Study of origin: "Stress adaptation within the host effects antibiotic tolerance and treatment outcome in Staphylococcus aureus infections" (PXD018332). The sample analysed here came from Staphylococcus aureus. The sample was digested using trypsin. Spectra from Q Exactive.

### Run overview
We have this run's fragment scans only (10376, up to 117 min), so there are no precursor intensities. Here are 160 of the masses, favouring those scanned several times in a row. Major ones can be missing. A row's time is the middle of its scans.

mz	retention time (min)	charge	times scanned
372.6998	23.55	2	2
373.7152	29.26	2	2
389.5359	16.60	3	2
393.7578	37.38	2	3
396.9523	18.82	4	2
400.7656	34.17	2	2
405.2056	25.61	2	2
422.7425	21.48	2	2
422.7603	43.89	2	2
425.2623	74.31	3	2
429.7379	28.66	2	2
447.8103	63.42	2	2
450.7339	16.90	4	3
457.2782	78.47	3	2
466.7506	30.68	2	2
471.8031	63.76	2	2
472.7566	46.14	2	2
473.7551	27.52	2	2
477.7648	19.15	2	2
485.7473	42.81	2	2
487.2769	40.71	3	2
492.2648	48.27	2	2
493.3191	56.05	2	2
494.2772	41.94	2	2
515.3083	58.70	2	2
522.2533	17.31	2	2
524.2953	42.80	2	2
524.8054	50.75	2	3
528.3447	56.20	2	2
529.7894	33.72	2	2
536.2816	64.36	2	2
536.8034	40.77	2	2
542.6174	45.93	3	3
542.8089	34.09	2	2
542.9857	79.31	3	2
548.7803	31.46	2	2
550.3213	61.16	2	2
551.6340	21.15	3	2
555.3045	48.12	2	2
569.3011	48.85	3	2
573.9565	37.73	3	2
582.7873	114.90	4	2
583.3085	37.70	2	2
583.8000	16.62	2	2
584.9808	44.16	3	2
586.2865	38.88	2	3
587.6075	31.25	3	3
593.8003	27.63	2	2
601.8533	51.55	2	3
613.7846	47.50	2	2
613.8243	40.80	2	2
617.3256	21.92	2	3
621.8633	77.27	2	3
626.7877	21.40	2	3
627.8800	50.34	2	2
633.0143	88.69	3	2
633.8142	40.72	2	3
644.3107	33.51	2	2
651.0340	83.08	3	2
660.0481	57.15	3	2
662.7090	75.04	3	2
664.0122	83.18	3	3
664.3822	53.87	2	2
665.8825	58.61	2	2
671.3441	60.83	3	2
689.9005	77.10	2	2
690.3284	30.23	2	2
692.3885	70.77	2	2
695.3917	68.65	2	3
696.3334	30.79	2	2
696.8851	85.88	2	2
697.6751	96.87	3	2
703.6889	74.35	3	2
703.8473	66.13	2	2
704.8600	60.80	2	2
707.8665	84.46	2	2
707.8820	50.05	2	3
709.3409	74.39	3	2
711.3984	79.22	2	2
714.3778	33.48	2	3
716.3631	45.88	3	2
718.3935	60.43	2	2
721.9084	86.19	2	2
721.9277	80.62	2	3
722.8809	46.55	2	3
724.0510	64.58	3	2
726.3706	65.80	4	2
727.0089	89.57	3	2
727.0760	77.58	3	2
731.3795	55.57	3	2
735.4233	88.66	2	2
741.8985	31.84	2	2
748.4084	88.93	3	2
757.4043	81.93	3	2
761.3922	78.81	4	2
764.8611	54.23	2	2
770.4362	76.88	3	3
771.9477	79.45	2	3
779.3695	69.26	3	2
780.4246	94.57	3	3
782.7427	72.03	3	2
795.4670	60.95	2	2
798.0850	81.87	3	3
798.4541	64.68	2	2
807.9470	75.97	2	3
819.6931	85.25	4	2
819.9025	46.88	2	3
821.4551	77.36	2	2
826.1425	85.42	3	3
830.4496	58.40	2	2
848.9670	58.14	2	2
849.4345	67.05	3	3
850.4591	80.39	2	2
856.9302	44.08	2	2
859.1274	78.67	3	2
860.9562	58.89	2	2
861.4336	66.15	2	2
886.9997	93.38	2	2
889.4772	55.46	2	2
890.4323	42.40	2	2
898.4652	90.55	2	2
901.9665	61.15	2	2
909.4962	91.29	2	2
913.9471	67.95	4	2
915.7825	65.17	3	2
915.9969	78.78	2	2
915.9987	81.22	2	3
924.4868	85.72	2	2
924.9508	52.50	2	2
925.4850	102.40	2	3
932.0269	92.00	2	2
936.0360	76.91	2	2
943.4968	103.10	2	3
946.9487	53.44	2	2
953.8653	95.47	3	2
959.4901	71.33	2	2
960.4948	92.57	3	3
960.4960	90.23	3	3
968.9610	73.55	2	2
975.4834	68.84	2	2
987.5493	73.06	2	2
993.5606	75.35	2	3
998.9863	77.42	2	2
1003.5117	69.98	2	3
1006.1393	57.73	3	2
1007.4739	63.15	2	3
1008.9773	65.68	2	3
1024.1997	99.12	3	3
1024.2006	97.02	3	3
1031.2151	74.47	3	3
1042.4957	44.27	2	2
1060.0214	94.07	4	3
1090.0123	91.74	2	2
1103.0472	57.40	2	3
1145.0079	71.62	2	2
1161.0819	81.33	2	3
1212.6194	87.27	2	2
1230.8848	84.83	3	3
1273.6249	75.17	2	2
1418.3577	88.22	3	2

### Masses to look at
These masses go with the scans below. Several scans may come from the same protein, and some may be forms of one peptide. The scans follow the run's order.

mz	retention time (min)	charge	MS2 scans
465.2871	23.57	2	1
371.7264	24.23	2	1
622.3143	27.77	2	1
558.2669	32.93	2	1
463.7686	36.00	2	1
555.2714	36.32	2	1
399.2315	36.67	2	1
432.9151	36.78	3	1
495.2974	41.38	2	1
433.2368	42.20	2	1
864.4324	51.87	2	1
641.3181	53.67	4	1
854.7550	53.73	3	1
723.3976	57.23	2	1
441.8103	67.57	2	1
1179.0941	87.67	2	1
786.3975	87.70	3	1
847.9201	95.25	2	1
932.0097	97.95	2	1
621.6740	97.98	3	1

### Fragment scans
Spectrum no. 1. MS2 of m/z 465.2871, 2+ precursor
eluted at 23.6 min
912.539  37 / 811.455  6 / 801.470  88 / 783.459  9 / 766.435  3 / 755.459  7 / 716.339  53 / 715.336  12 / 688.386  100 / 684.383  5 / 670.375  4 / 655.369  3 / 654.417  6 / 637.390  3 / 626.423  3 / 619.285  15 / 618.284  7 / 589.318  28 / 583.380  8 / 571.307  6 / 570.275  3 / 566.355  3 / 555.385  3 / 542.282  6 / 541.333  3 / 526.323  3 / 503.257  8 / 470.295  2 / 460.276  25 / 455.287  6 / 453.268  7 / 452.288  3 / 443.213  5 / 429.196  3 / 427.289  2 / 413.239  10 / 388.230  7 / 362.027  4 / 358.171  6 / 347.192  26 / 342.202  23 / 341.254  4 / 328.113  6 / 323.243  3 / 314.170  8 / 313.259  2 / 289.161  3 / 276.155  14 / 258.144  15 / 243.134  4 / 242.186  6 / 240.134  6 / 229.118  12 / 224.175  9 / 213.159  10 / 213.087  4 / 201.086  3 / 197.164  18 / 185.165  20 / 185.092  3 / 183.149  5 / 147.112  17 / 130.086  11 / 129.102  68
Rank 1: KLVEIAEK
Reliability: 99%
Alternatives: none close
Source protein: Argininosuccinate synthase (argG, P63644)
Annotation:
912.539  37 [?] / 811.455  6 [?] / 801.470  88 [y7] / 783.459  9 [b7] / 766.435  3 [b7-NH3] / 755.459  7 [a7] / 716.339  53 [?] / 715.336  12 [?] / 688.386  100 [y6] / 684.383  5 [?] / 670.375  4 [y6-H2O] / 655.369  3 [?] / 654.417  6 [b6] / 637.390  3 [b6-NH3] / 626.423  3 [a6] / 619.285  15 [?] / 618.284  7 [?] / 589.318  28 [y5] / 583.380  8 [b5] / 571.307  6 [y5-H2O] / 570.275  3 [?] / 566.355  3 [b5-NH3] / 555.385  3 [a5] / 542.282  6 [?] / 541.333  3 [?] / 526.323  3 [?] / 503.257  8 [?] / 470.295  2 [b4] / 460.276  25 [y4] / 455.287  6 [int. LVEI] / 453.268  7 [b4-NH3] / 452.288  3 [b4-H2O] / 443.213  5 [int. EIAE] / 429.196  3 [?] / 427.289  2 [?] / 413.239  10 [int. VEIA] / 388.230  7 [?] / 362.027  4 [?] / 358.171  6 [?] / 347.192  26 [y3] / 342.202  23 [int. LVE] / 341.254  4 [b3] / 328.113  6 [?] / 323.243  3 [b3-H2O] / 314.170  8 [int. EIA] / 313.259  2 [a3] / 289.161  3 [?] / 276.155  14 [y2] / 258.144  15 [y2-H2O] / 243.134  4 [int. EI] / 242.186  6 [b2] / 240.134  6 [?] / 229.118  12 [int. VE] / 224.175  9 [b2-H2O] / 213.159  10 [int. LV] / 213.087  4 [?] / 201.086  3 [int. AE] / 197.164  18 [?] / 185.165  20 [int. LV-CO] / 185.092  3 [?] / 183.149  5 [?] / 147.112  17 [y1] / 130.086  11 [y1-NH3] / 129.102  68 [y1-H2O]

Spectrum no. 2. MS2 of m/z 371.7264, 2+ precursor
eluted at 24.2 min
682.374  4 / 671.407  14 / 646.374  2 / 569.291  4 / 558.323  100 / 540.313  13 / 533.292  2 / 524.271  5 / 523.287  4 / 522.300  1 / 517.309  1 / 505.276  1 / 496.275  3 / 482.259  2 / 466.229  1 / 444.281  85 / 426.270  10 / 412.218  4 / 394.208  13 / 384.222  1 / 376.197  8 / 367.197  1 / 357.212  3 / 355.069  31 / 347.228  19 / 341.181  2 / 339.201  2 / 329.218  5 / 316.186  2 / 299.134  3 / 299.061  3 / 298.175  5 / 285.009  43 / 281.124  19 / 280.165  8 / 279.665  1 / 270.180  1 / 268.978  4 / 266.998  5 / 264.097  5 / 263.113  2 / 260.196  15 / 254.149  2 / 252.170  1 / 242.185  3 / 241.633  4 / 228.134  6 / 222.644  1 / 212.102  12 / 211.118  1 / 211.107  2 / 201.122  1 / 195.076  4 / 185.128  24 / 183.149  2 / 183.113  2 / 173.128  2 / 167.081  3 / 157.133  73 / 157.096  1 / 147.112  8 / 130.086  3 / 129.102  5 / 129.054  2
Rank 1: ALNPSLK
Reliability: 99%
Alternatives: none close
Source protein: Argininosuccinate synthase (argG, P63644)
Annotation:
682.374  4 [?] / 671.407  14 [y6] / 646.374  2 [?] / 569.291  4 [?] / 558.323  100 [y5] / 540.313  13 [y5-H2O] / 533.292  2 [?] / 524.271  5 [?] / 523.287  4 [?] / 522.300  1 [?] / 517.309  1 [?] / 505.276  1 [?] / 496.275  3 [?] / 482.259  2 [?] / 466.229  1 [b5-NH3] / 444.281  85 [y4] / 426.270  10 [y4-H2O] / 412.218  4 [int. LNPS] / 394.208  13 [?] / 384.222  1 [?] / 376.197  8 [?] / 367.197  1 [?] / 357.212  3 [?] / 355.069  31 [?] / 347.228  19 [y3] / 341.181  2 [?] / 339.201  2 [?] / 329.218  5 [y3-H2O] / 316.186  2 [?] / 299.134  3 [int. NPS] / 299.061  3 [?] / 298.175  5 [int. PSL] / 285.009  43 [?] / 281.124  19 [int. NPS-H2O] / 280.165  8 [int. PSL-H2O] / 279.665  1 [y5++] / 270.180  1 [?] / 268.978  4 [?] / 266.998  5 [?] / 264.097  5 [?] / 263.113  2 [?] / 260.196  15 [y2] / 254.149  2 [?] / 252.170  1 [?] / 242.185  3 [y2-H2O] / 241.633  4 [?] / 228.134  6 [int. LN] / 222.644  1 [y4++] / 212.102  12 [int. NP] / 211.118  1 [?] / 211.107  2 [?] / 201.122  1 [int. SL] / 195.076  4 [?] / 185.128  24 [b2] / 183.149  2 [?] / 183.113  2 [int. SL-H2O] / 173.128  2 [int. SL-CO] / 167.081  3 [?] / 157.133  73 [a2] / 157.096  1 [?] / 147.112  8 [y1] / 130.086  3 [y1-NH3] / 129.102  5 [y1-H2O] / 129.054  2 [?]

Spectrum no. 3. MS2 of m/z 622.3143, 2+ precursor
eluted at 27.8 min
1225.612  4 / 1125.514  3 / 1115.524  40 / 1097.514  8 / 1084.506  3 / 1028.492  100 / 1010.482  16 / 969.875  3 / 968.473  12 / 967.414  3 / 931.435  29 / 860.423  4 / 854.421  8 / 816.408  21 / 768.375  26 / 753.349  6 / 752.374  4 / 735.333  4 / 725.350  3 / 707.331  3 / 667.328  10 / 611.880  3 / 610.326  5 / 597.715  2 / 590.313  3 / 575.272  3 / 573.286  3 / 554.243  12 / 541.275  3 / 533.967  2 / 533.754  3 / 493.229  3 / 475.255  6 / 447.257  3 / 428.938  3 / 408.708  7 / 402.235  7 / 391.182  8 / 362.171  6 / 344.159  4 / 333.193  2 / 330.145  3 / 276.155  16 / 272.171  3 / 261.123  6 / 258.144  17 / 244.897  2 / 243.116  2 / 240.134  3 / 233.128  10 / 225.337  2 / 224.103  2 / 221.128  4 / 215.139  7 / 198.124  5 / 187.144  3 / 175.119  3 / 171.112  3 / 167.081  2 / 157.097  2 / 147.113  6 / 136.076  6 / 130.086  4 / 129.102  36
Rank 1: KSPYTLYDEK
Reliability: 99%
Alternatives: none close
Source protein: Argininosuccinate synthase (argG, P63644)
Annotation:
1225.612  4 [?] / 1125.514  3 [?] / 1115.524  40 [y9] / 1097.514  8 [b9] / 1084.506  3 [?] / 1028.492  100 [y8] / 1010.482  16 [y8-H2O] / 969.875  3 [?] / 968.473  12 [b8] / 967.414  3 [?] / 931.435  29 [y7] / 860.423  4 [?] / 854.421  8 [?] / 816.408  21 [?] / 768.375  26 [y6] / 753.349  6 [int. PYTLYD] / 752.374  4 [?] / 735.333  4 [?] / 725.350  3 [?] / 707.331  3 [?] / 667.328  10 [y5] / 611.880  3 [?] / 610.326  5 [?] / 597.715  2 [?] / 590.313  3 [?] / 575.272  3 [?] / 573.286  3 [?] / 554.243  12 [y4] / 541.275  3 [?] / 533.967  2 [?] / 533.754  3 [?] / 493.229  3 [int. TLYD] / 475.255  6 [int. PYTL] / 447.257  3 [?] / 428.938  3 [?] / 408.708  7 [?] / 402.235  7 [?] / 391.182  8 [y3] / 362.171  6 [int. PYT] / 344.159  4 [int. PYT-H2O] / 333.193  2 [?] / 330.145  3 [?] / 276.155  16 [y2] / 272.171  3 [?] / 261.123  6 [int. PY] / 258.144  17 [y2-H2O] / 244.897  2 [?] / 243.116  2 [?] / 240.134  3 [?] / 233.128  10 [int. PY-CO] / 225.337  2 [?] / 224.103  2 [?] / 221.128  4 [?] / 215.139  7 [int. TL] / 198.124  5 [b2-H2O] / 187.144  3 [int. TL-CO] / 175.119  3 [?] / 171.112  3 [?] / 167.081  2 [?] / 157.097  2 [?] / 147.113  6 [y1] / 136.076  6 [immonium Y] / 130.086  4 [y1-NH3] / 129.102  36 [y1-H2O]

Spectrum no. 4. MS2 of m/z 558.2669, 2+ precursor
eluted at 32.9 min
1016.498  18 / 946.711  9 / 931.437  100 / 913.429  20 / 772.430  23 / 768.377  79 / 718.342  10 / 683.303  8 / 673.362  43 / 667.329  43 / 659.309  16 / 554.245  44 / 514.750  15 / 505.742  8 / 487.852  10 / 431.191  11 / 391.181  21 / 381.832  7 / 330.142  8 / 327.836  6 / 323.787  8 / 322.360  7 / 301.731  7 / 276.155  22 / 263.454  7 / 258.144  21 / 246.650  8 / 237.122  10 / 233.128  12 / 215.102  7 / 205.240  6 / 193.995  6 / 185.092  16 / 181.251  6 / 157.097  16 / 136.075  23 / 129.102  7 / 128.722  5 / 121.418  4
Compared with scan 3, the neutral mass is about 128.09 Da lighter. Recurring here: scan 3's y2, y3, y4, y5, y6 and y7.
Rank 1: SPYTLYDEK
Reliability: 99%
Alternatives: none close
Source protein: Argininosuccinate synthase (argG, P63644)
Annotation:
1016.498  18 [?] / 946.711  9 [?] / 931.437  100 [y7] / 913.429  20 [y7-H2O] / 772.430  23 [?] / 768.377  79 [y6] / 718.342  10 [?] / 683.303  8 [?] / 673.362  43 [?] / 667.329  43 [y5] / 659.309  16 [?] / 554.245  44 [y4] / 514.750  15 [y8++] / 505.742  8 [y8-H2O++] / 487.852  10 [?] / 431.191  11 [b4-H2O] / 391.181  21 [y3] / 381.832  7 [?] / 330.142  8 [b3-H2O] / 327.836  6 [?] / 323.787  8 [?] / 322.360  7 [?] / 301.731  7 [?] / 276.155  22 [y2] / 263.454  7 [?] / 258.144  21 [y2-H2O] / 246.650  8 [?] / 237.122  10 [?] / 233.128  12 [?] / 215.102  7 [?] / 205.240  6 [?] / 193.995  6 [?] / 185.092  16 [b2] / 181.251  6 [?] / 157.097  16 [a2] / 136.075  23 [immonium Y] / 129.102  7 [y1-H2O] / 128.722  5 [?] / 121.418  4 [?]

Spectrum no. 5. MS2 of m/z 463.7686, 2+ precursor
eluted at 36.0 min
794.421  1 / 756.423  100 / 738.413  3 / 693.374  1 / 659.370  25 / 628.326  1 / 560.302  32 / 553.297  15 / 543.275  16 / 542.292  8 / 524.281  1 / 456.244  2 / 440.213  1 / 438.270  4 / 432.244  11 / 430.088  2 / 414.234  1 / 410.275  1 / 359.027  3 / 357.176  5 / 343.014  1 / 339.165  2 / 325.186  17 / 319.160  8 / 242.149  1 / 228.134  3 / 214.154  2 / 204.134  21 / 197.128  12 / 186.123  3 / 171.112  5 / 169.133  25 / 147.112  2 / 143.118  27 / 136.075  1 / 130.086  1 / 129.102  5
Rank 1: GIPVQIDGK
Reliability: 99%
Alternatives: none close
Source protein: Argininosuccinate synthase (argG, P63644)
Annotation:
794.421  1 [?] / 756.423  100 [y7] / 738.413  3 [y7-H2O] / 693.374  1 [?] / 659.370  25 [y6] / 628.326  1 [?] / 560.302  32 [y5] / 553.297  15 [int. PVQID] / 543.275  16 [y5-NH3] / 542.292  8 [y5-H2O] / 524.281  1 [?] / 456.244  2 [int. VQID] / 440.213  1 [?] / 438.270  4 [int. IPVQ] / 432.244  11 [y4] / 430.088  2 [?] / 414.234  1 [y4-H2O] / 410.275  1 [?] / 359.027  3 [?] / 357.176  5 [int. QID] / 343.014  1 [?] / 339.165  2 [?] / 325.186  17 [int. PVQ] / 319.160  8 [y3] / 242.149  1 [int. QI] / 228.134  3 [int. VQ] / 214.154  2 [int. QI-CO] / 204.134  21 [y2] / 197.128  12 [int. PV] / 186.123  3 [y2-H2O] / 171.112  5 [b2] / 169.133  25 [int. PV-CO] / 147.112  2 [y1] / 143.118  27 [a2] / 136.075  1 [?] / 130.086  1 [y1-NH3] / 129.102  5 [y1-H2O]

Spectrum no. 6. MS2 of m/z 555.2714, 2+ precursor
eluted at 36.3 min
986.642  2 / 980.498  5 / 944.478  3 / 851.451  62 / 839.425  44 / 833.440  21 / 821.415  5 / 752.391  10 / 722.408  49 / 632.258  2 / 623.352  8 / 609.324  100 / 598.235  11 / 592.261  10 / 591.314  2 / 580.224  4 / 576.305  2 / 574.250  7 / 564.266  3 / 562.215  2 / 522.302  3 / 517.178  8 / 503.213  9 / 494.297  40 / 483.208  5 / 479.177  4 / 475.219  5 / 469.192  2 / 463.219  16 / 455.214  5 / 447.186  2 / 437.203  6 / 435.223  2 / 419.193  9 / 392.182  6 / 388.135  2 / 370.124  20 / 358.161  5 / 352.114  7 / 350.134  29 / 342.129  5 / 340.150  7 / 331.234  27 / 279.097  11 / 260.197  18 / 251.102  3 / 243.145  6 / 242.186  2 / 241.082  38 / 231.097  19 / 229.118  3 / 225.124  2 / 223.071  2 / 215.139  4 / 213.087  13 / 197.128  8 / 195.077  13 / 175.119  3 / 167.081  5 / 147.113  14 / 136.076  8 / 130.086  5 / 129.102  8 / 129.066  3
Rank 1: EEEIDYAIK
Reliability: 99%
Alternatives: none close
Source protein: Argininosuccinate synthase (argG, P63644)
Annotation:
986.642  2 [?] / 980.498  5 [y8] / 944.478  3 [?] / 851.451  62 [y7] / 839.425  44 [?] / 833.440  21 [y7-H2O] / 821.415  5 [?] / 752.391  10 [?] / 722.408  49 [y6] / 632.258  2 [?] / 623.352  8 [?] / 609.324  100 [y5] / 598.235  11 [b5-H2O] / 592.261  10 [?] / 591.314  2 [y5-H2O] / 580.224  4 [?] / 576.305  2 [?] / 574.250  7 [?] / 564.266  3 [?] / 562.215  2 [?] / 522.302  3 [?] / 517.178  8 [?] / 503.213  9 [?] / 494.297  40 [y4] / 483.208  5 [b4-H2O] / 479.177  4 [?] / 475.219  5 [?] / 469.192  2 [?] / 463.219  16 [int. IDYA] / 455.214  5 [?] / 447.186  2 [?] / 437.203  6 [?] / 435.223  2 [?] / 419.193  9 [?] / 392.182  6 [int. IDY] / 388.135  2 [b3] / 370.124  20 [b3-H2O] / 358.161  5 [int. EID] / 352.114  7 [?] / 350.134  29 [int. DYA] / 342.129  5 [?] / 340.150  7 [int. EID-H2O] / 331.234  27 [y3] / 279.097  11 [int. DY] / 260.197  18 [y2] / 251.102  3 [int. DY-CO] / 243.145  6 [?] / 242.186  2 [y2-H2O] / 241.082  38 [b2-H2O] / 231.097  19 [a2] / 229.118  3 [int. ID] / 225.124  2 [?] / 223.071  2 [?] / 215.139  4 [?] / 213.087  13 [?] / 197.128  8 [?] / 195.077  13 [?] / 175.119  3 [?] / 167.081  5 [?] / 147.113  14 [y1] / 136.076  8 [immonium Y] / 130.086  5 [y1-NH3] / 129.102  8 [y1-H2O] / 129.066  3 [?]

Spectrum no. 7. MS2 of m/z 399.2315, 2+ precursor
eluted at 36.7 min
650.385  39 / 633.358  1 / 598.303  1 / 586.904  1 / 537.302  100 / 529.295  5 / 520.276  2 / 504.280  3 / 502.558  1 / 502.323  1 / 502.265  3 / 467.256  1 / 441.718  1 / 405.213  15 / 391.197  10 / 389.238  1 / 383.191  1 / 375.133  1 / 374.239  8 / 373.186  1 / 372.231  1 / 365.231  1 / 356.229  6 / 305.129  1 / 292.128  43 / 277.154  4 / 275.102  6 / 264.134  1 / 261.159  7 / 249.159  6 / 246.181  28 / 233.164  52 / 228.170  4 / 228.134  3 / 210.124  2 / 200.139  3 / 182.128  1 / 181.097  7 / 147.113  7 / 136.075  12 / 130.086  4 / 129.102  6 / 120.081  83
Rank 1: no reliable match

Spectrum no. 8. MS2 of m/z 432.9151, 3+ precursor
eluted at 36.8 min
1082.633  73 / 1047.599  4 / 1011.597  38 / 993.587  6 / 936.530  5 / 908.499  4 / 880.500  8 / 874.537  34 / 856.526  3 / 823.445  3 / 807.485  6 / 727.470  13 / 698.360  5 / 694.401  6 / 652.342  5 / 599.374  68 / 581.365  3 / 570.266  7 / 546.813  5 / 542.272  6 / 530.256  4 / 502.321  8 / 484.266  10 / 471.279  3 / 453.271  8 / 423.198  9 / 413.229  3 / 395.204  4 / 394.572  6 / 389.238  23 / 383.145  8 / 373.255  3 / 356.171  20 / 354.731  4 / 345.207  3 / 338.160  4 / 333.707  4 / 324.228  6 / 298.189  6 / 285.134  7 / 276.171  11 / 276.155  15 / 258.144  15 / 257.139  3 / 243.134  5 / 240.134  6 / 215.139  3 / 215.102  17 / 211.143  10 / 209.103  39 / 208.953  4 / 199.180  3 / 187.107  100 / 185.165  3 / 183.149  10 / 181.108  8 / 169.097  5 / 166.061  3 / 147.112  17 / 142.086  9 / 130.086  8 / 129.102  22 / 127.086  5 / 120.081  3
Rank 1: DVAHFKPIIEK
Reliability: 99%
Alternatives: none close
Source protein: Argininosuccinate synthase (argG, P63644)
Annotation:
1082.633  73 [y9] / 1047.599  4 [?] / 1011.597  38 [y8] / 993.587  6 [y8-H2O] / 936.530  5 [?] / 908.499  4 [b8] / 880.500  8 [a8] / 874.537  34 [y7] / 856.526  3 [y7-H2O] / 823.445  3 [?] / 807.485  6 [?] / 727.470  13 [y6] / 698.360  5 [b6] / 694.401  6 [?] / 652.342  5 [?] / 599.374  68 [y5] / 581.365  3 [y5-H2O] / 570.266  7 [b5] / 546.813  5 [?] / 542.272  6 [a5] / 530.256  4 [?] / 502.321  8 [y4] / 484.266  10 [int. AHFK] / 471.279  3 [?] / 453.271  8 [int. PIIE] / 423.198  9 [b4] / 413.229  3 [int. HFK] / 395.204  4 [a4] / 394.572  6 [y10+++] / 389.238  23 [y3] / 383.145  8 [?] / 373.255  3 [?] / 356.171  20 [int. AHF] / 354.731  4 [?] / 345.207  3 [?] / 338.160  4 [?] / 333.707  4 [?] / 324.228  6 [int. PII] / 298.189  6 [?] / 285.134  7 [int. HF] / 276.171  11 [int. FK] / 276.155  15 [y2] / 258.144  15 [a3] / 257.139  3 [int. HF-CO] / 243.134  5 [int. IE] / 240.134  6 [?] / 215.139  3 [int. IE-CO] / 215.102  17 [b2] / 211.143  10 [int. PI] / 209.103  39 [int. AH] / 208.953  4 [?] / 199.180  3 [?] / 187.107  100 [a2] / 185.165  3 [?] / 183.149  10 [int. PI-CO] / 181.108  8 [int. AH-CO] / 169.097  5 [?] / 166.061  3 [?] / 147.112  17 [y1] / 142.086  9 [?] / 130.086  8 [y1-NH3] / 129.102  22 [y1-H2O] / 127.086  5 [?] / 120.081  3 [immonium F]

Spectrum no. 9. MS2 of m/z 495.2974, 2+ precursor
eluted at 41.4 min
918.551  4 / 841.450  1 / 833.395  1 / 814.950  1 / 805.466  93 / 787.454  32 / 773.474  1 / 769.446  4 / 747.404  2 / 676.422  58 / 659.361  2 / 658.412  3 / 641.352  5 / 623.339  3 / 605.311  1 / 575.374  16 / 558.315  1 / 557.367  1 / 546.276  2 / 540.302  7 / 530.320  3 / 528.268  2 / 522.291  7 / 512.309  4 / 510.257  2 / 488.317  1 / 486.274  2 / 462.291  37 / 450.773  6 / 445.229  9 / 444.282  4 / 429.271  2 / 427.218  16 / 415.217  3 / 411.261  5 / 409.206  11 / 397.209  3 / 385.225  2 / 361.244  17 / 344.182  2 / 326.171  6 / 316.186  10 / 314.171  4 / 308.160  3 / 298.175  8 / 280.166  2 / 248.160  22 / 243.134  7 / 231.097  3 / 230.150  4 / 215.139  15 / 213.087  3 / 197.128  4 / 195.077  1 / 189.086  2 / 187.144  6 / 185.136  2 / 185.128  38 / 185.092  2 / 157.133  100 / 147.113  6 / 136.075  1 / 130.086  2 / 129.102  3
Rank 1: ALETITLTK
Reliability: 99%
Alternatives: none close
Source protein: Argininosuccinate synthase (argG, P63644)
Annotation:
918.551  4 [y8] / 841.450  1 [?] / 833.395  1 [?] / 814.950  1 [?] / 805.466  93 [y7] / 787.454  32 [y7-H2O] / 773.474  1 [?] / 769.446  4 [?] / 747.404  2 [?] / 676.422  58 [y6] / 659.361  2 [?] / 658.412  3 [y6-H2O] / 641.352  5 [?] / 623.339  3 [?] / 605.311  1 [?] / 575.374  16 [y5] / 558.315  1 [?] / 557.367  1 [y5-H2O] / 546.276  2 [?] / 540.302  7 [?] / 530.320  3 [?] / 528.268  2 [?] / 522.291  7 [?] / 512.309  4 [?] / 510.257  2 [?] / 488.317  1 [?] / 486.274  2 [?] / 462.291  37 [y4] / 450.773  6 [y8-H2O++] / 445.229  9 [int. ETIT] / 444.282  4 [y4-H2O] / 429.271  2 [int. TITL] / 427.218  16 [?] / 415.217  3 [b4] / 411.261  5 [?] / 409.206  11 [?] / 397.209  3 [b4-H2O] / 385.225  2 [?] / 361.244  17 [y3] / 344.182  2 [int. LET] / 326.171  6 [int. LET-H2O] / 316.186  10 [int. TIT] / 314.171  4 [b3] / 308.160  3 [?] / 298.175  8 [int. TIT-H2O] / 280.166  2 [?] / 248.160  22 [y2] / 243.134  7 [int. LE] / 231.097  3 [int. ET] / 230.150  4 [y2-H2O] / 215.139  15 [int. TI] / 213.087  3 [int. ET-H2O] / 197.128  4 [int. TI-H2O] / 195.077  1 [?] / 189.086  2 [?] / 187.144  6 [int. TI-CO] / 185.136  2 [?] / 185.128  38 [b2] / 185.092  2 [?] / 157.133  100 [a2] / 147.113  6 [y1] / 136.075  1 [?] / 130.086  2 [y1-NH3] / 129.102  3 [y1-H2O]

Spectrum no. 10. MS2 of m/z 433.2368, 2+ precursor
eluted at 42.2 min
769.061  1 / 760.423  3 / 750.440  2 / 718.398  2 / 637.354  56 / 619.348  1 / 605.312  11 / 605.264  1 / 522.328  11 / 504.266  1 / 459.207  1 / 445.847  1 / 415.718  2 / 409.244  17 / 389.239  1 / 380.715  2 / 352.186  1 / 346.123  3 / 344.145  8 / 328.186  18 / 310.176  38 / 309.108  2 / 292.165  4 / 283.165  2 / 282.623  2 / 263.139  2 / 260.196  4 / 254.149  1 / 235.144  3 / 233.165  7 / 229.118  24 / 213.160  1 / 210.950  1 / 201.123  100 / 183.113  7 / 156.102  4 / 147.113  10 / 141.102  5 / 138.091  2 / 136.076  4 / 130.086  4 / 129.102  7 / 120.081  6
Rank 1: DLDIVYK
Reliability: 99%
Alternatives: none close
Source protein: Argininosuccinate synthase (argG, P63644)
Annotation:
769.061  1 [?] / 760.423  3 [?] / 750.440  2 [y6] / 718.398  2 [?] / 637.354  56 [y5] / 619.348  1 [y5-H2O] / 605.312  11 [?] / 605.264  1 [?] / 522.328  11 [y4] / 504.266  1 [?] / 459.207  1 [?] / 445.847  1 [?] / 415.718  2 [?] / 409.244  17 [y3] / 389.239  1 [?] / 380.715  2 [?] / 352.186  1 [?] / 346.123  3 [?] / 344.145  8 [b3] / 328.186  18 [int. DIV] / 310.176  38 [y2] / 309.108  2 [?] / 292.165  4 [y2-H2O] / 283.165  2 [?] / 282.623  2 [?] / 263.139  2 [int. VY] / 260.196  4 [?] / 254.149  1 [?] / 235.144  3 [int. VY-CO] / 233.165  7 [?] / 229.118  24 [b2] / 213.160  1 [int. IV] / 210.950  1 [?] / 201.123  100 [a2] / 183.113  7 [?] / 156.102  4 [?] / 147.113  10 [y1] / 141.102  5 [?] / 138.091  2 [?] / 136.076  4 [immonium Y] / 130.086  4 [y1-NH3] / 129.102  7 [y1-H2O] / 120.081  6 [?]

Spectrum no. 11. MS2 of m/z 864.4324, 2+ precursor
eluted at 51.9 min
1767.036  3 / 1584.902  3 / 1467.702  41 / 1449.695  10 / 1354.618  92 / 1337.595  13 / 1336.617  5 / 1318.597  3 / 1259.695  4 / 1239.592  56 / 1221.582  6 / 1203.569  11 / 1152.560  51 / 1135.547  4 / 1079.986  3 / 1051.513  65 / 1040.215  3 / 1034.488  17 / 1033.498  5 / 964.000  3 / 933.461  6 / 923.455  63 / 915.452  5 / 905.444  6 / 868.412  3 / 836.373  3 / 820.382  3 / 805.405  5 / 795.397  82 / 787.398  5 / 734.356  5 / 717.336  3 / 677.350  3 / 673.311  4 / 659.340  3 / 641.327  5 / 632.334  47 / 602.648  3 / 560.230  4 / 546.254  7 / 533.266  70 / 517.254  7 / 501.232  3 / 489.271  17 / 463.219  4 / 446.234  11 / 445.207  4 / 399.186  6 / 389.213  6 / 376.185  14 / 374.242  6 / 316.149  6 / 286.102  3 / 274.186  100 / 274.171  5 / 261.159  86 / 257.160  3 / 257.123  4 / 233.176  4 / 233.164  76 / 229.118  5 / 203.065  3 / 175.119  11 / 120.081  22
Rank 1: LFIDSTQQYVSGDVR
Reliability: 99%
Alternatives: none close
Source protein: Argininosuccinate synthase (argG, P63644)
Annotation:
1767.036  3 [?] / 1584.902  3 [?] / 1467.702  41 [y13] / 1449.695  10 [y13-H2O] / 1354.618  92 [y12] / 1337.595  13 [y12-NH3] / 1336.617  5 [y12-H2O] / 1318.597  3 [?] / 1259.695  4 [?] / 1239.592  56 [y11] / 1221.582  6 [y11-H2O] / 1203.569  11 [?] / 1152.560  51 [y10] / 1135.547  4 [?] / 1079.986  3 [?] / 1051.513  65 [y9] / 1040.215  3 [?] / 1034.488  17 [y9-NH3] / 1033.498  5 [y9-H2O] / 964.000  3 [?] / 933.461  6 [b8] / 923.455  63 [y8] / 915.452  5 [b8-H2O] / 905.444  6 [y8-H2O] / 868.412  3 [?] / 836.373  3 [?] / 820.382  3 [?] / 805.405  5 [b7] / 795.397  82 [y7] / 787.398  5 [b7-H2O] / 734.356  5 [y13++] / 717.336  3 [?] / 677.350  3 [b6] / 673.311  4 [?] / 659.340  3 [b6-H2O] / 641.327  5 [?] / 632.334  47 [y6] / 602.648  3 [?] / 560.230  4 [?] / 546.254  7 [?] / 533.266  70 [y5] / 517.254  7 [y9-H2O++] / 501.232  3 [?] / 489.271  17 [b4] / 463.219  4 [int. FIDS] / 446.234  11 [y4] / 445.207  4 [?] / 399.186  6 [?] / 389.213  6 [y3] / 376.185  14 [int. FID] / 374.242  6 [b3] / 316.149  6 [int. IDS] / 286.102  3 [?] / 274.186  100 [y2] / 274.171  5 [?] / 261.159  86 [b2] / 257.160  3 [y2-NH3] / 257.123  4 [int. QQ] / 233.176  4 [?] / 233.164  76 [a2] / 229.118  5 [int. ID] / 203.065  3 [int. DS] / 175.119  11 [y1] / 120.081  22 [immonium F]

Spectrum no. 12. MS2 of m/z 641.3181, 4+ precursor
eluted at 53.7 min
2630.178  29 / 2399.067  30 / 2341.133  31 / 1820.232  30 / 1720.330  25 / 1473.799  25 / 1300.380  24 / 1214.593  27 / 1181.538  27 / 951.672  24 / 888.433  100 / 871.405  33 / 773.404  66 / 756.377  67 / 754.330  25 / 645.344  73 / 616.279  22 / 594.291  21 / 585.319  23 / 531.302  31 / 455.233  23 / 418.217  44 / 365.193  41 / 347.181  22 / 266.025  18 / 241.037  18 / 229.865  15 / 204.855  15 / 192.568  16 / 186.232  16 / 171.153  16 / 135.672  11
Rank 1: HNIPVSINHDSPYSIDQNLWGR
Reliability: 90%
Alternatives: none close
Source protein: Argininosuccinate synthase (argG, P63644)
Annotation:
2630.178  29 [?] / 2399.067  30 [?] / 2341.133  31 [?] / 1820.232  30 [?] / 1720.330  25 [?] / 1473.799  25 [?] / 1300.380  24 [?] / 1214.593  27 [b11] / 1181.538  27 [?] / 951.672  24 [?] / 888.433  100 [y7] / 871.405  33 [y7-NH3] / 773.404  66 [y6] / 756.377  67 [y6-NH3] / 754.330  25 [?] / 645.344  73 [y5] / 616.279  22 [?] / 594.291  21 [?] / 585.319  23 [?] / 531.302  31 [y4] / 455.233  23 [?] / 418.217  44 [y3] / 365.193  41 [b3] / 347.181  22 [b3-H2O] / 266.025  18 [?] / 241.037  18 [?] / 229.865  15 [?] / 204.855  15 [?] / 192.568  16 [?] / 186.232  16 [?] / 171.153  16 [?] / 135.672  11 [?]

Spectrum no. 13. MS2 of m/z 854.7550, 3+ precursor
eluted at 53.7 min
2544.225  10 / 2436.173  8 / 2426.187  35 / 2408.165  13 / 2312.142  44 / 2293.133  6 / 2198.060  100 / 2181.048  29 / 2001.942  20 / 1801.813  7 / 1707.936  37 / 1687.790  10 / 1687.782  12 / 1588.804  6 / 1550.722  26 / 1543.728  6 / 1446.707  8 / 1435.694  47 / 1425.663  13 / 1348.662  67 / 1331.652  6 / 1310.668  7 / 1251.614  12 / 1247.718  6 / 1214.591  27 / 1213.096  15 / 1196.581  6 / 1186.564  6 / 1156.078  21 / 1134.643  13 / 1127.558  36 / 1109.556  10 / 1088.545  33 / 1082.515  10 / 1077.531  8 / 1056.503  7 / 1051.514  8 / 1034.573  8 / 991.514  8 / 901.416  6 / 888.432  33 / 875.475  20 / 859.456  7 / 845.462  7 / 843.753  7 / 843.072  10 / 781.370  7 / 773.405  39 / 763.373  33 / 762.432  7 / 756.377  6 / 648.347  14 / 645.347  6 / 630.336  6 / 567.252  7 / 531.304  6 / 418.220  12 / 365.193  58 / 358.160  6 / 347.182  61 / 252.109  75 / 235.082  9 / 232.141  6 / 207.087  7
The same neutral mass as scan 12, at another charge and at about the same time. The peaks in common include that scan's b3, b11, y3, y4, y5, y6 and y7.
Rank 1: HNIPVSINHDSPYSIDQNLWGR
Reliability: 99%
Alternatives: none close
Source protein: Argininosuccinate synthase (argG, P63644)
Annotation:
2544.225  10 [?] / 2436.173  8 [?] / 2426.187  35 [?] / 2408.165  13 [y21-NH3] / 2312.142  44 [?] / 2293.133  6 [y20-H2O] / 2198.060  100 [y19] / 2181.048  29 [y19-NH3] / 2001.942  20 [y17] / 1801.813  7 [y15] / 1707.936  37 [?] / 1687.790  10 [?] / 1687.782  12 [y14] / 1588.804  6 [?] / 1550.722  26 [y13] / 1543.728  6 [b14-H2O] / 1446.707  8 [?] / 1435.694  47 [y12] / 1425.663  13 [?] / 1348.662  67 [y11] / 1331.652  6 [?] / 1310.668  7 [?] / 1251.614  12 [y10] / 1247.718  6 [?] / 1214.591  27 [b11] / 1213.096  15 [y21++] / 1196.581  6 [b11-H2O] / 1186.564  6 [?] / 1156.078  21 [y20++] / 1134.643  13 [?] / 1127.558  36 [b10] / 1109.556  10 [b10-H2O] / 1088.545  33 [y9] / 1082.515  10 [?] / 1077.531  8 [?] / 1056.503  7 [?] / 1051.514  8 [?] / 1034.573  8 [?] / 991.514  8 [?] / 901.416  6 [y15++] / 888.432  33 [y7] / 875.475  20 [b8] / 859.456  7 [?] / 845.462  7 [?] / 843.753  7 [?] / 843.072  10 [?] / 781.370  7 [b14++] / 773.405  39 [y6] / 763.373  33 [?] / 762.432  7 [?] / 756.377  6 [y6-NH3] / 648.347  14 [b6] / 645.347  6 [y5] / 630.336  6 [b6-H2O] / 567.252  7 [?] / 531.304  6 [y4] / 418.220  12 [y3] / 365.193  58 [b3] / 358.160  6 [?] / 347.182  61 [b3-H2O] / 252.109  75 [b2] / 235.082  9 [b2-NH3] / 232.141  6 [y2] / 207.087  7 [?]

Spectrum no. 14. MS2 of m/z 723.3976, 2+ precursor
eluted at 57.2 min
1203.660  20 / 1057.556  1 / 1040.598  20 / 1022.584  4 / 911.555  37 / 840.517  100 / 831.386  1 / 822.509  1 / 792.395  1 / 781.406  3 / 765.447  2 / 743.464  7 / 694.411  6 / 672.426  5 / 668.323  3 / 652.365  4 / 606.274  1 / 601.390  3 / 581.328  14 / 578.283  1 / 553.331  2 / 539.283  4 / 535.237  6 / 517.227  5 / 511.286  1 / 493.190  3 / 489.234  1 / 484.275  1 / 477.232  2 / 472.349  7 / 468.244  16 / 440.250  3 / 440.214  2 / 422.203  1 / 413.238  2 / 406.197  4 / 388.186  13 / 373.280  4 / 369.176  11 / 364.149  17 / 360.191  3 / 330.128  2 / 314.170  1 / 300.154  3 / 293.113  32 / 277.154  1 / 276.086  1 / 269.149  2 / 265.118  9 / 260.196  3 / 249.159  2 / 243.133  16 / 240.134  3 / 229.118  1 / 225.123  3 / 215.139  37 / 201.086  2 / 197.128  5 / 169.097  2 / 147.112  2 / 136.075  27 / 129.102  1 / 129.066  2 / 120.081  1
Rank 1: EIYEAPAAEVILK
Reliability: 99%
Alternatives: none close
Source protein: Argininosuccinate synthase (argG, P63644)
Annotation:
1203.660  20 [y11] / 1057.556  1 [?] / 1040.598  20 [y10] / 1022.584  4 [y10-H2O] / 911.555  37 [y9] / 840.517  100 [y8] / 831.386  1 [?] / 822.509  1 [y8-H2O] / 792.395  1 [?] / 781.406  3 [?] / 765.447  2 [?] / 743.464  7 [y7] / 694.411  6 [?] / 672.426  5 [y6] / 668.323  3 [?] / 652.365  4 [?] / 606.274  1 [b5] / 601.390  3 [y5] / 581.328  14 [int. PAAEVI] / 578.283  1 [a5] / 553.331  2 [?] / 539.283  4 [?] / 535.237  6 [b4] / 517.227  5 [b4-H2O] / 511.286  1 [?] / 493.190  3 [?] / 489.234  1 [?] / 484.275  1 [?] / 477.232  2 [int. IYEA] / 472.349  7 [y4] / 468.244  16 [int. PAAEV] / 440.250  3 [?] / 440.214  2 [?] / 422.203  1 [?] / 413.238  2 [int. AEVI] / 406.197  4 [b3] / 388.186  13 [b3-H2O] / 373.280  4 [y3] / 369.176  11 [int. EAPA] / 364.149  17 [int. YEA] / 360.191  3 [?] / 330.128  2 [?] / 314.170  1 [?] / 300.154  3 [int. AEV] / 293.113  32 [int. YE] / 277.154  1 [int. IY] / 276.086  1 [?] / 269.149  2 [?] / 265.118  9 [int. YE-CO] / 260.196  3 [y2] / 249.159  2 [int. IY-CO] / 243.133  16 [b2] / 240.134  3 [int. APA] / 229.118  1 [int. EV] / 225.123  3 [b2-H2O] / 215.139  37 [a2] / 201.086  2 [int. EA] / 197.128  5 [?] / 169.097  2 [int. AP] / 147.112  2 [y1] / 136.075  27 [immonium Y] / 129.102  1 [y1-H2O] / 129.066  2 [?] / 120.081  1 [?]

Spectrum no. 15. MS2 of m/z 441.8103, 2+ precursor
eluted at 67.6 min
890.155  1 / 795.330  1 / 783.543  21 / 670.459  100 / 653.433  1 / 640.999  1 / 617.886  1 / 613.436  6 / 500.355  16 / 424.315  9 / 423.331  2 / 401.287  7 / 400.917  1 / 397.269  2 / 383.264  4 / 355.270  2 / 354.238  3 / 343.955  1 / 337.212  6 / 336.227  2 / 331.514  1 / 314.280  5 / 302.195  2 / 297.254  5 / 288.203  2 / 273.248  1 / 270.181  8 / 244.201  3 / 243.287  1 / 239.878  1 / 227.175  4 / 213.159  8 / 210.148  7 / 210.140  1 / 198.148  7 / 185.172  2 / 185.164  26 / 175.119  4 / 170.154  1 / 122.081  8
Rank 1: no confident match

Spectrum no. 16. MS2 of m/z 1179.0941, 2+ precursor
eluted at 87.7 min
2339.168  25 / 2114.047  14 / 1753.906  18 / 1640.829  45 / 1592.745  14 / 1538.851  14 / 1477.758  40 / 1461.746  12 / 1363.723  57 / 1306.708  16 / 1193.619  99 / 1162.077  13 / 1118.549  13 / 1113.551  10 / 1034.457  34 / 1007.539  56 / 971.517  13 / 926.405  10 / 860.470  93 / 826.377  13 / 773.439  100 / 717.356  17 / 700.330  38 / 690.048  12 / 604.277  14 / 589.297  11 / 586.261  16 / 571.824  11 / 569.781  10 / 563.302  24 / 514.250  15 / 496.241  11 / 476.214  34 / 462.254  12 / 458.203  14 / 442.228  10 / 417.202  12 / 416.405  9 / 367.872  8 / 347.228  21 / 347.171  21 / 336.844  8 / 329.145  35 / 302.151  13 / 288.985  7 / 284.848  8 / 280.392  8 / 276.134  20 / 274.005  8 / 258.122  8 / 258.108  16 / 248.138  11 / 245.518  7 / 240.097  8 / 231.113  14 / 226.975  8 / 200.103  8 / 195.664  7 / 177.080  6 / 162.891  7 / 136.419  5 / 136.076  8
Rank 1: QFAEQLYNGLWFSPLTDSLK
Reliability: 99%
Alternatives: none close
Source protein: Argininosuccinate synthase (argG, P63644)
Annotation:
2339.168  25 [?] / 2114.047  14 [?] / 1753.906  18 [y15] / 1640.829  45 [y14] / 1592.745  14 [?] / 1538.851  14 [?] / 1477.758  40 [y13] / 1461.746  12 [?] / 1363.723  57 [y12] / 1306.708  16 [y11] / 1193.619  99 [y10] / 1162.077  13 [?] / 1118.549  13 [?] / 1113.551  10 [?] / 1034.457  34 [b9-NH3] / 1007.539  56 [y9] / 971.517  13 [?] / 926.405  10 [?] / 860.470  93 [y8] / 826.377  13 [?] / 773.439  100 [y7] / 717.356  17 [b6] / 700.330  38 [b6-NH3] / 690.048  12 [?] / 604.277  14 [b5] / 589.297  11 [?] / 586.261  16 [b5-H2O] / 571.824  11 [?] / 569.781  10 [?] / 563.302  24 [y5] / 514.250  15 [int. PLTDS] / 496.241  11 [?] / 476.214  34 [b4] / 462.254  12 [y4] / 458.203  14 [b4-H2O] / 442.228  10 [int. AEQL] / 417.202  12 [?] / 416.405  9 [?] / 367.872  8 [?] / 347.228  21 [y3] / 347.171  21 [b3] / 336.844  8 [?] / 329.145  35 [int. AEQ] / 302.151  13 [?] / 288.985  7 [?] / 284.848  8 [?] / 280.392  8 [?] / 276.134  20 [b2] / 274.005  8 [?] / 258.122  8 [b2-H2O] / 258.108  16 [int. EQ] / 248.138  11 [a2] / 245.518  7 [?] / 240.097  8 [int. EQ-H2O] / 231.113  14 [?] / 226.975  8 [?] / 200.103  8 [?] / 195.664  7 [?] / 177.080  6 [?] / 162.891  7 [?] / 136.419  5 [?] / 136.076  8 [immonium Y]

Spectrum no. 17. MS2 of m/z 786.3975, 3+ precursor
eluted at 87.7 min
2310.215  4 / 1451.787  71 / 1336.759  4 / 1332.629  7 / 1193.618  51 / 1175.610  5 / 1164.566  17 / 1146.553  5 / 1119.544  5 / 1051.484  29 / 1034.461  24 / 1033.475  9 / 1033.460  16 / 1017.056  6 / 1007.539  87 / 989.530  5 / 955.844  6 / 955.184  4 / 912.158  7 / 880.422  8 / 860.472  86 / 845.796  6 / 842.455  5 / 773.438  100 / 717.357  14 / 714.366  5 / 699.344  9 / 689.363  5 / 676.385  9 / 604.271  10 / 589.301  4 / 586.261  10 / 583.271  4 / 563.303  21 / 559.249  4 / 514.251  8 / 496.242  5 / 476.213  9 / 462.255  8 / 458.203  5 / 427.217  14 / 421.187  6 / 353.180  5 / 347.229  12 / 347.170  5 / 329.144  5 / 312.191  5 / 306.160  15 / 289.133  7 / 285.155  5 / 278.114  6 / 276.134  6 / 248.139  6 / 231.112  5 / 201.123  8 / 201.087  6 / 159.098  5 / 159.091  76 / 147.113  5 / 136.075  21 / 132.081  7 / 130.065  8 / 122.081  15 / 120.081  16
Same neutral mass as scan 16, at another charge and at about the same time. Recurring here: that scan's b6, y3, y4, y5, y7, y8, y9 and y10.
Rank 1: QFAEQLYNGLWFSPLTDSLK
Reliability: 99%
Alternatives: none close
Source protein: Argininosuccinate synthase (argG, P63644)
Annotation:
2310.215  4 [?] / 1451.787  71 [?] / 1336.759  4 [?] / 1332.629  7 [b11-H2O] / 1193.618  51 [y10] / 1175.610  5 [y10-H2O] / 1164.566  17 [b10] / 1146.553  5 [b10-H2O] / 1119.544  5 [?] / 1051.484  29 [b9] / 1034.461  24 [b9-NH3] / 1033.475  9 [b9-H2O] / 1033.460  16 [?] / 1017.056  6 [?] / 1007.539  87 [y9] / 989.530  5 [y9-H2O] / 955.844  6 [?] / 955.184  4 [?] / 912.158  7 [?] / 880.422  8 [b7] / 860.472  86 [y8] / 845.796  6 [?] / 842.455  5 [y8-H2O] / 773.438  100 [y7] / 717.357  14 [b6] / 714.366  5 [?] / 699.344  9 [b6-H2O] / 689.363  5 [a6] / 676.385  9 [y6] / 604.271  10 [b5] / 589.301  4 [?] / 586.261  10 [b5-H2O] / 583.271  4 [?] / 563.303  21 [y5] / 559.249  4 [?] / 514.251  8 [int. PLTDS] / 496.242  5 [?] / 476.213  9 [b4] / 462.255  8 [y4] / 458.203  5 [b4-H2O] / 427.217  14 [int. PLTD] / 421.187  6 [int. WFS] / 353.180  5 [?] / 347.229  12 [y3] / 347.170  5 [b3] / 329.144  5 [int. AEQ] / 312.191  5 [int. PLT] / 306.160  15 [?] / 289.133  7 [?] / 285.155  5 [int. NGL] / 278.114  6 [int. YN] / 276.134  6 [b2] / 248.139  6 [a2] / 231.112  5 [?] / 201.123  8 [int. SL] / 201.087  6 [int. AE] / 159.098  5 [?] / 159.091  76 [immonium W] / 147.113  5 [y1] / 136.075  21 [immonium Y] / 132.081  7 [?] / 130.065  8 [?] / 122.081  15 [?] / 120.081  16 [immonium F]

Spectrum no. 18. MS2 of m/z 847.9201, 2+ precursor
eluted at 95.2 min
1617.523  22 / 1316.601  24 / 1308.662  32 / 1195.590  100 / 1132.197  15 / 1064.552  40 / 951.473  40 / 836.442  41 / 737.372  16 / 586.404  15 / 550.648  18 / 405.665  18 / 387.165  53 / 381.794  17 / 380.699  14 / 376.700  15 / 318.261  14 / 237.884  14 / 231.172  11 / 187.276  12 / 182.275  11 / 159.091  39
Rank 1: AEWLMLDVFQWTR
Reliability: 99%
Alternatives: none close
Source protein: Release factor glutamine methyltransferase (prmC, A0A5S9I4U9)
Annotation:
1617.523  22 [?] / 1316.601  24 [?] / 1308.662  32 [?] / 1195.590  100 [y9] / 1132.197  15 [?] / 1064.552  40 [y8] / 951.473  40 [y7] / 836.442  41 [y6] / 737.372  16 [y5] / 586.404  15 [?] / 550.648  18 [?] / 405.665  18 [?] / 387.165  53 [b3] / 381.794  17 [?] / 380.699  14 [?] / 376.700  15 [?] / 318.261  14 [?] / 237.884  14 [?] / 231.172  11 [?] / 187.276  12 [?] / 182.275  11 [?] / 159.091  39 [immonium W]

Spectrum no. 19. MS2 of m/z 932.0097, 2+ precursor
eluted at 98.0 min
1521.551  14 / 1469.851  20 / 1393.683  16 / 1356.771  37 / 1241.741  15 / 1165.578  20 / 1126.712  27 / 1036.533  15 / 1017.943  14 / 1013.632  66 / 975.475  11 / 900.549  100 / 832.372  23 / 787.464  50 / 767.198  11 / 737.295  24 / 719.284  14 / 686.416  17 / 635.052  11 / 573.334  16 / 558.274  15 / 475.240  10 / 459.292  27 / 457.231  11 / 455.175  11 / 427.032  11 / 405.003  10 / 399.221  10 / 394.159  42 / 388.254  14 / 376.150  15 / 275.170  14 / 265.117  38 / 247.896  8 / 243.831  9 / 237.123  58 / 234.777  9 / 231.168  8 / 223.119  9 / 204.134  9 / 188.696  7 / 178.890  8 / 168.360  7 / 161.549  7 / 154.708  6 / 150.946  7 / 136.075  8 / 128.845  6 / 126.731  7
Rank 1: TYELDDLILTLNALAGK
Reliability: 99%
Alternatives: none close
Source protein: Argininosuccinate synthase (argG, P63644)
Annotation:
1521.551  14 [?] / 1469.851  20 [y14] / 1393.683  16 [?] / 1356.771  37 [y13] / 1241.741  15 [y12] / 1165.578  20 [?] / 1126.712  27 [y11] / 1036.533  15 [?] / 1017.943  14 [?] / 1013.632  66 [y10] / 975.475  11 [?] / 900.549  100 [y9] / 832.372  23 [b7-H2O] / 787.464  50 [y8] / 767.198  11 [?] / 737.295  24 [b6] / 719.284  14 [b6-H2O] / 686.416  17 [y7] / 635.052  11 [?] / 573.334  16 [y6] / 558.274  15 [?] / 475.240  10 [?] / 459.292  27 [y5] / 457.231  11 [int. LDDL] / 455.175  11 [?] / 427.032  11 [?] / 405.003  10 [?] / 399.221  10 [?] / 394.159  42 [b3] / 388.254  14 [y4] / 376.150  15 [b3-H2O] / 275.170  14 [y3] / 265.117  38 [b2] / 247.896  8 [?] / 243.831  9 [?] / 237.123  58 [a2] / 234.777  9 [?] / 231.168  8 [?] / 223.119  9 [?] / 204.134  9 [y2] / 188.696  7 [?] / 178.890  8 [?] / 168.360  7 [?] / 161.549  7 [?] / 154.708  6 [?] / 150.946  7 [?] / 136.075  8 [immonium Y] / 128.845  6 [?] / 126.731  7 [?]

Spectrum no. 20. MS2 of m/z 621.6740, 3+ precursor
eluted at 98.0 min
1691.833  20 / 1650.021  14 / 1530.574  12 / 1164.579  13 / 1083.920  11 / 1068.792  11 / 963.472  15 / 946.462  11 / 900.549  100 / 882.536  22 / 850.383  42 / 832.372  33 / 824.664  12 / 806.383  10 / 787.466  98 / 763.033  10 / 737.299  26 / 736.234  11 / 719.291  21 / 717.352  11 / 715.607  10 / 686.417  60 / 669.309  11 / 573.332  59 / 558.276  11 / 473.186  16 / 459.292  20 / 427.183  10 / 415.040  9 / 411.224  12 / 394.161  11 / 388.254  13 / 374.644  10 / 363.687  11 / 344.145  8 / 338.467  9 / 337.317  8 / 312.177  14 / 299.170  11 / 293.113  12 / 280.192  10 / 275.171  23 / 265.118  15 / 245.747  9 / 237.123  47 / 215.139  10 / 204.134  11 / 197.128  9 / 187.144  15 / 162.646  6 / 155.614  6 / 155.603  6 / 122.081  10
Same neutral mass as scan 19, at another charge and at about the same time. Shared peaks include scan 19's y2, y3, y4, y5, y6, y7, y8 and y9.
Rank 1: TYELDDLILTLNALAGK
Reliability: 99%
Alternatives: none close
Source protein: Argininosuccinate synthase (argG, P63644)
Annotation:
1691.833  20 [?] / 1650.021  14 [?] / 1530.574  12 [?] / 1164.579  13 [?] / 1083.920  11 [?] / 1068.792  11 [?] / 963.472  15 [b8] / 946.462  11 [?] / 900.549  100 [y9] / 882.536  22 [y9-H2O] / 850.383  42 [b7] / 832.372  33 [b7-H2O] / 824.664  12 [?] / 806.383  10 [?] / 787.466  98 [y8] / 763.033  10 [?] / 737.299  26 [b6] / 736.234  11 [?] / 719.291  21 [b6-H2O] / 717.352  11 [?] / 715.607  10 [?] / 686.417  60 [y7] / 669.309  11 [?] / 573.332  59 [y6] / 558.276  11 [?] / 473.186  16 [int. ELDD] / 459.292  20 [y5] / 427.183  10 [?] / 415.040  9 [?] / 411.224  12 [?] / 394.161  11 [b3] / 388.254  13 [y4] / 374.644  10 [?] / 363.687  11 [?] / 344.145  8 [int. LDD] / 338.467  9 [?] / 337.317  8 [?] / 312.177  14 [?] / 299.170  11 [int. LNA] / 293.113  12 [int. YE] / 280.192  10 [?] / 275.171  23 [y3] / 265.118  15 [b2] / 245.747  9 [?] / 237.123  47 [a2] / 215.139  10 [int. LT] / 204.134  11 [y2] / 197.128  9 [int. LT-H2O] / 187.144  15 [int. LT-CO] / 162.646  6 [?] / 155.614  6 [?] / 155.603  6 [?] / 122.081  10 [?]

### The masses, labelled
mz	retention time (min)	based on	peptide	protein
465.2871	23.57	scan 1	KLVEIAEK	argG
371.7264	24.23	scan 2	ALNPSLK	argG
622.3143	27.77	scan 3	KSPYTLYDEK	argG
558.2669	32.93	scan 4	SPYTLYDEK	argG
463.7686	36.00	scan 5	GIPVQIDGK	argG
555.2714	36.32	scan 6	EEEIDYAIK	argG
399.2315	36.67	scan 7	unknown	-
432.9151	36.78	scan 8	DVAHFKPIIEK	argG
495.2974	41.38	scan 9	ALETITLTK	argG
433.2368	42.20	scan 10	DLDIVYK	argG
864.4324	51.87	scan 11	LFIDSTQQYVSGDVR	argG
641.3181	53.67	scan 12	HNIPVSINHDSPYSIDQNLWGR	argG
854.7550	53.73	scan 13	HNIPVSINHDSPYSIDQNLWGR	argG
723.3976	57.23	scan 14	EIYEAPAAEVILK	argG
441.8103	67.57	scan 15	unknown	-
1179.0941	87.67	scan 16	QFAEQLYNGLWFSPLTDSLK	argG
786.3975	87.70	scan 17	QFAEQLYNGLWFSPLTDSLK	argG
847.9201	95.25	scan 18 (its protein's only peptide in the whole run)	AEWLMLDVFQWTR	prmC (rests on one peptide)
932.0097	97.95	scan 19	TYELDDLILTLNALAGK	argG
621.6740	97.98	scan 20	TYELDDLILTLNALAGK	argG

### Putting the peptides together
- Scans 1, 2, 3, 4, 5, 6, 8, 9, 10, 11, 12, 13, 14, 16, 17, 19 and 20: 14 peptides of Argininosuccinate synthase (argG, P63644). These scans cover residues 41-47, 99-106, 132-138, 151-181, 223-248, 268-280, 284-338 and 352-361 of its 401 residues.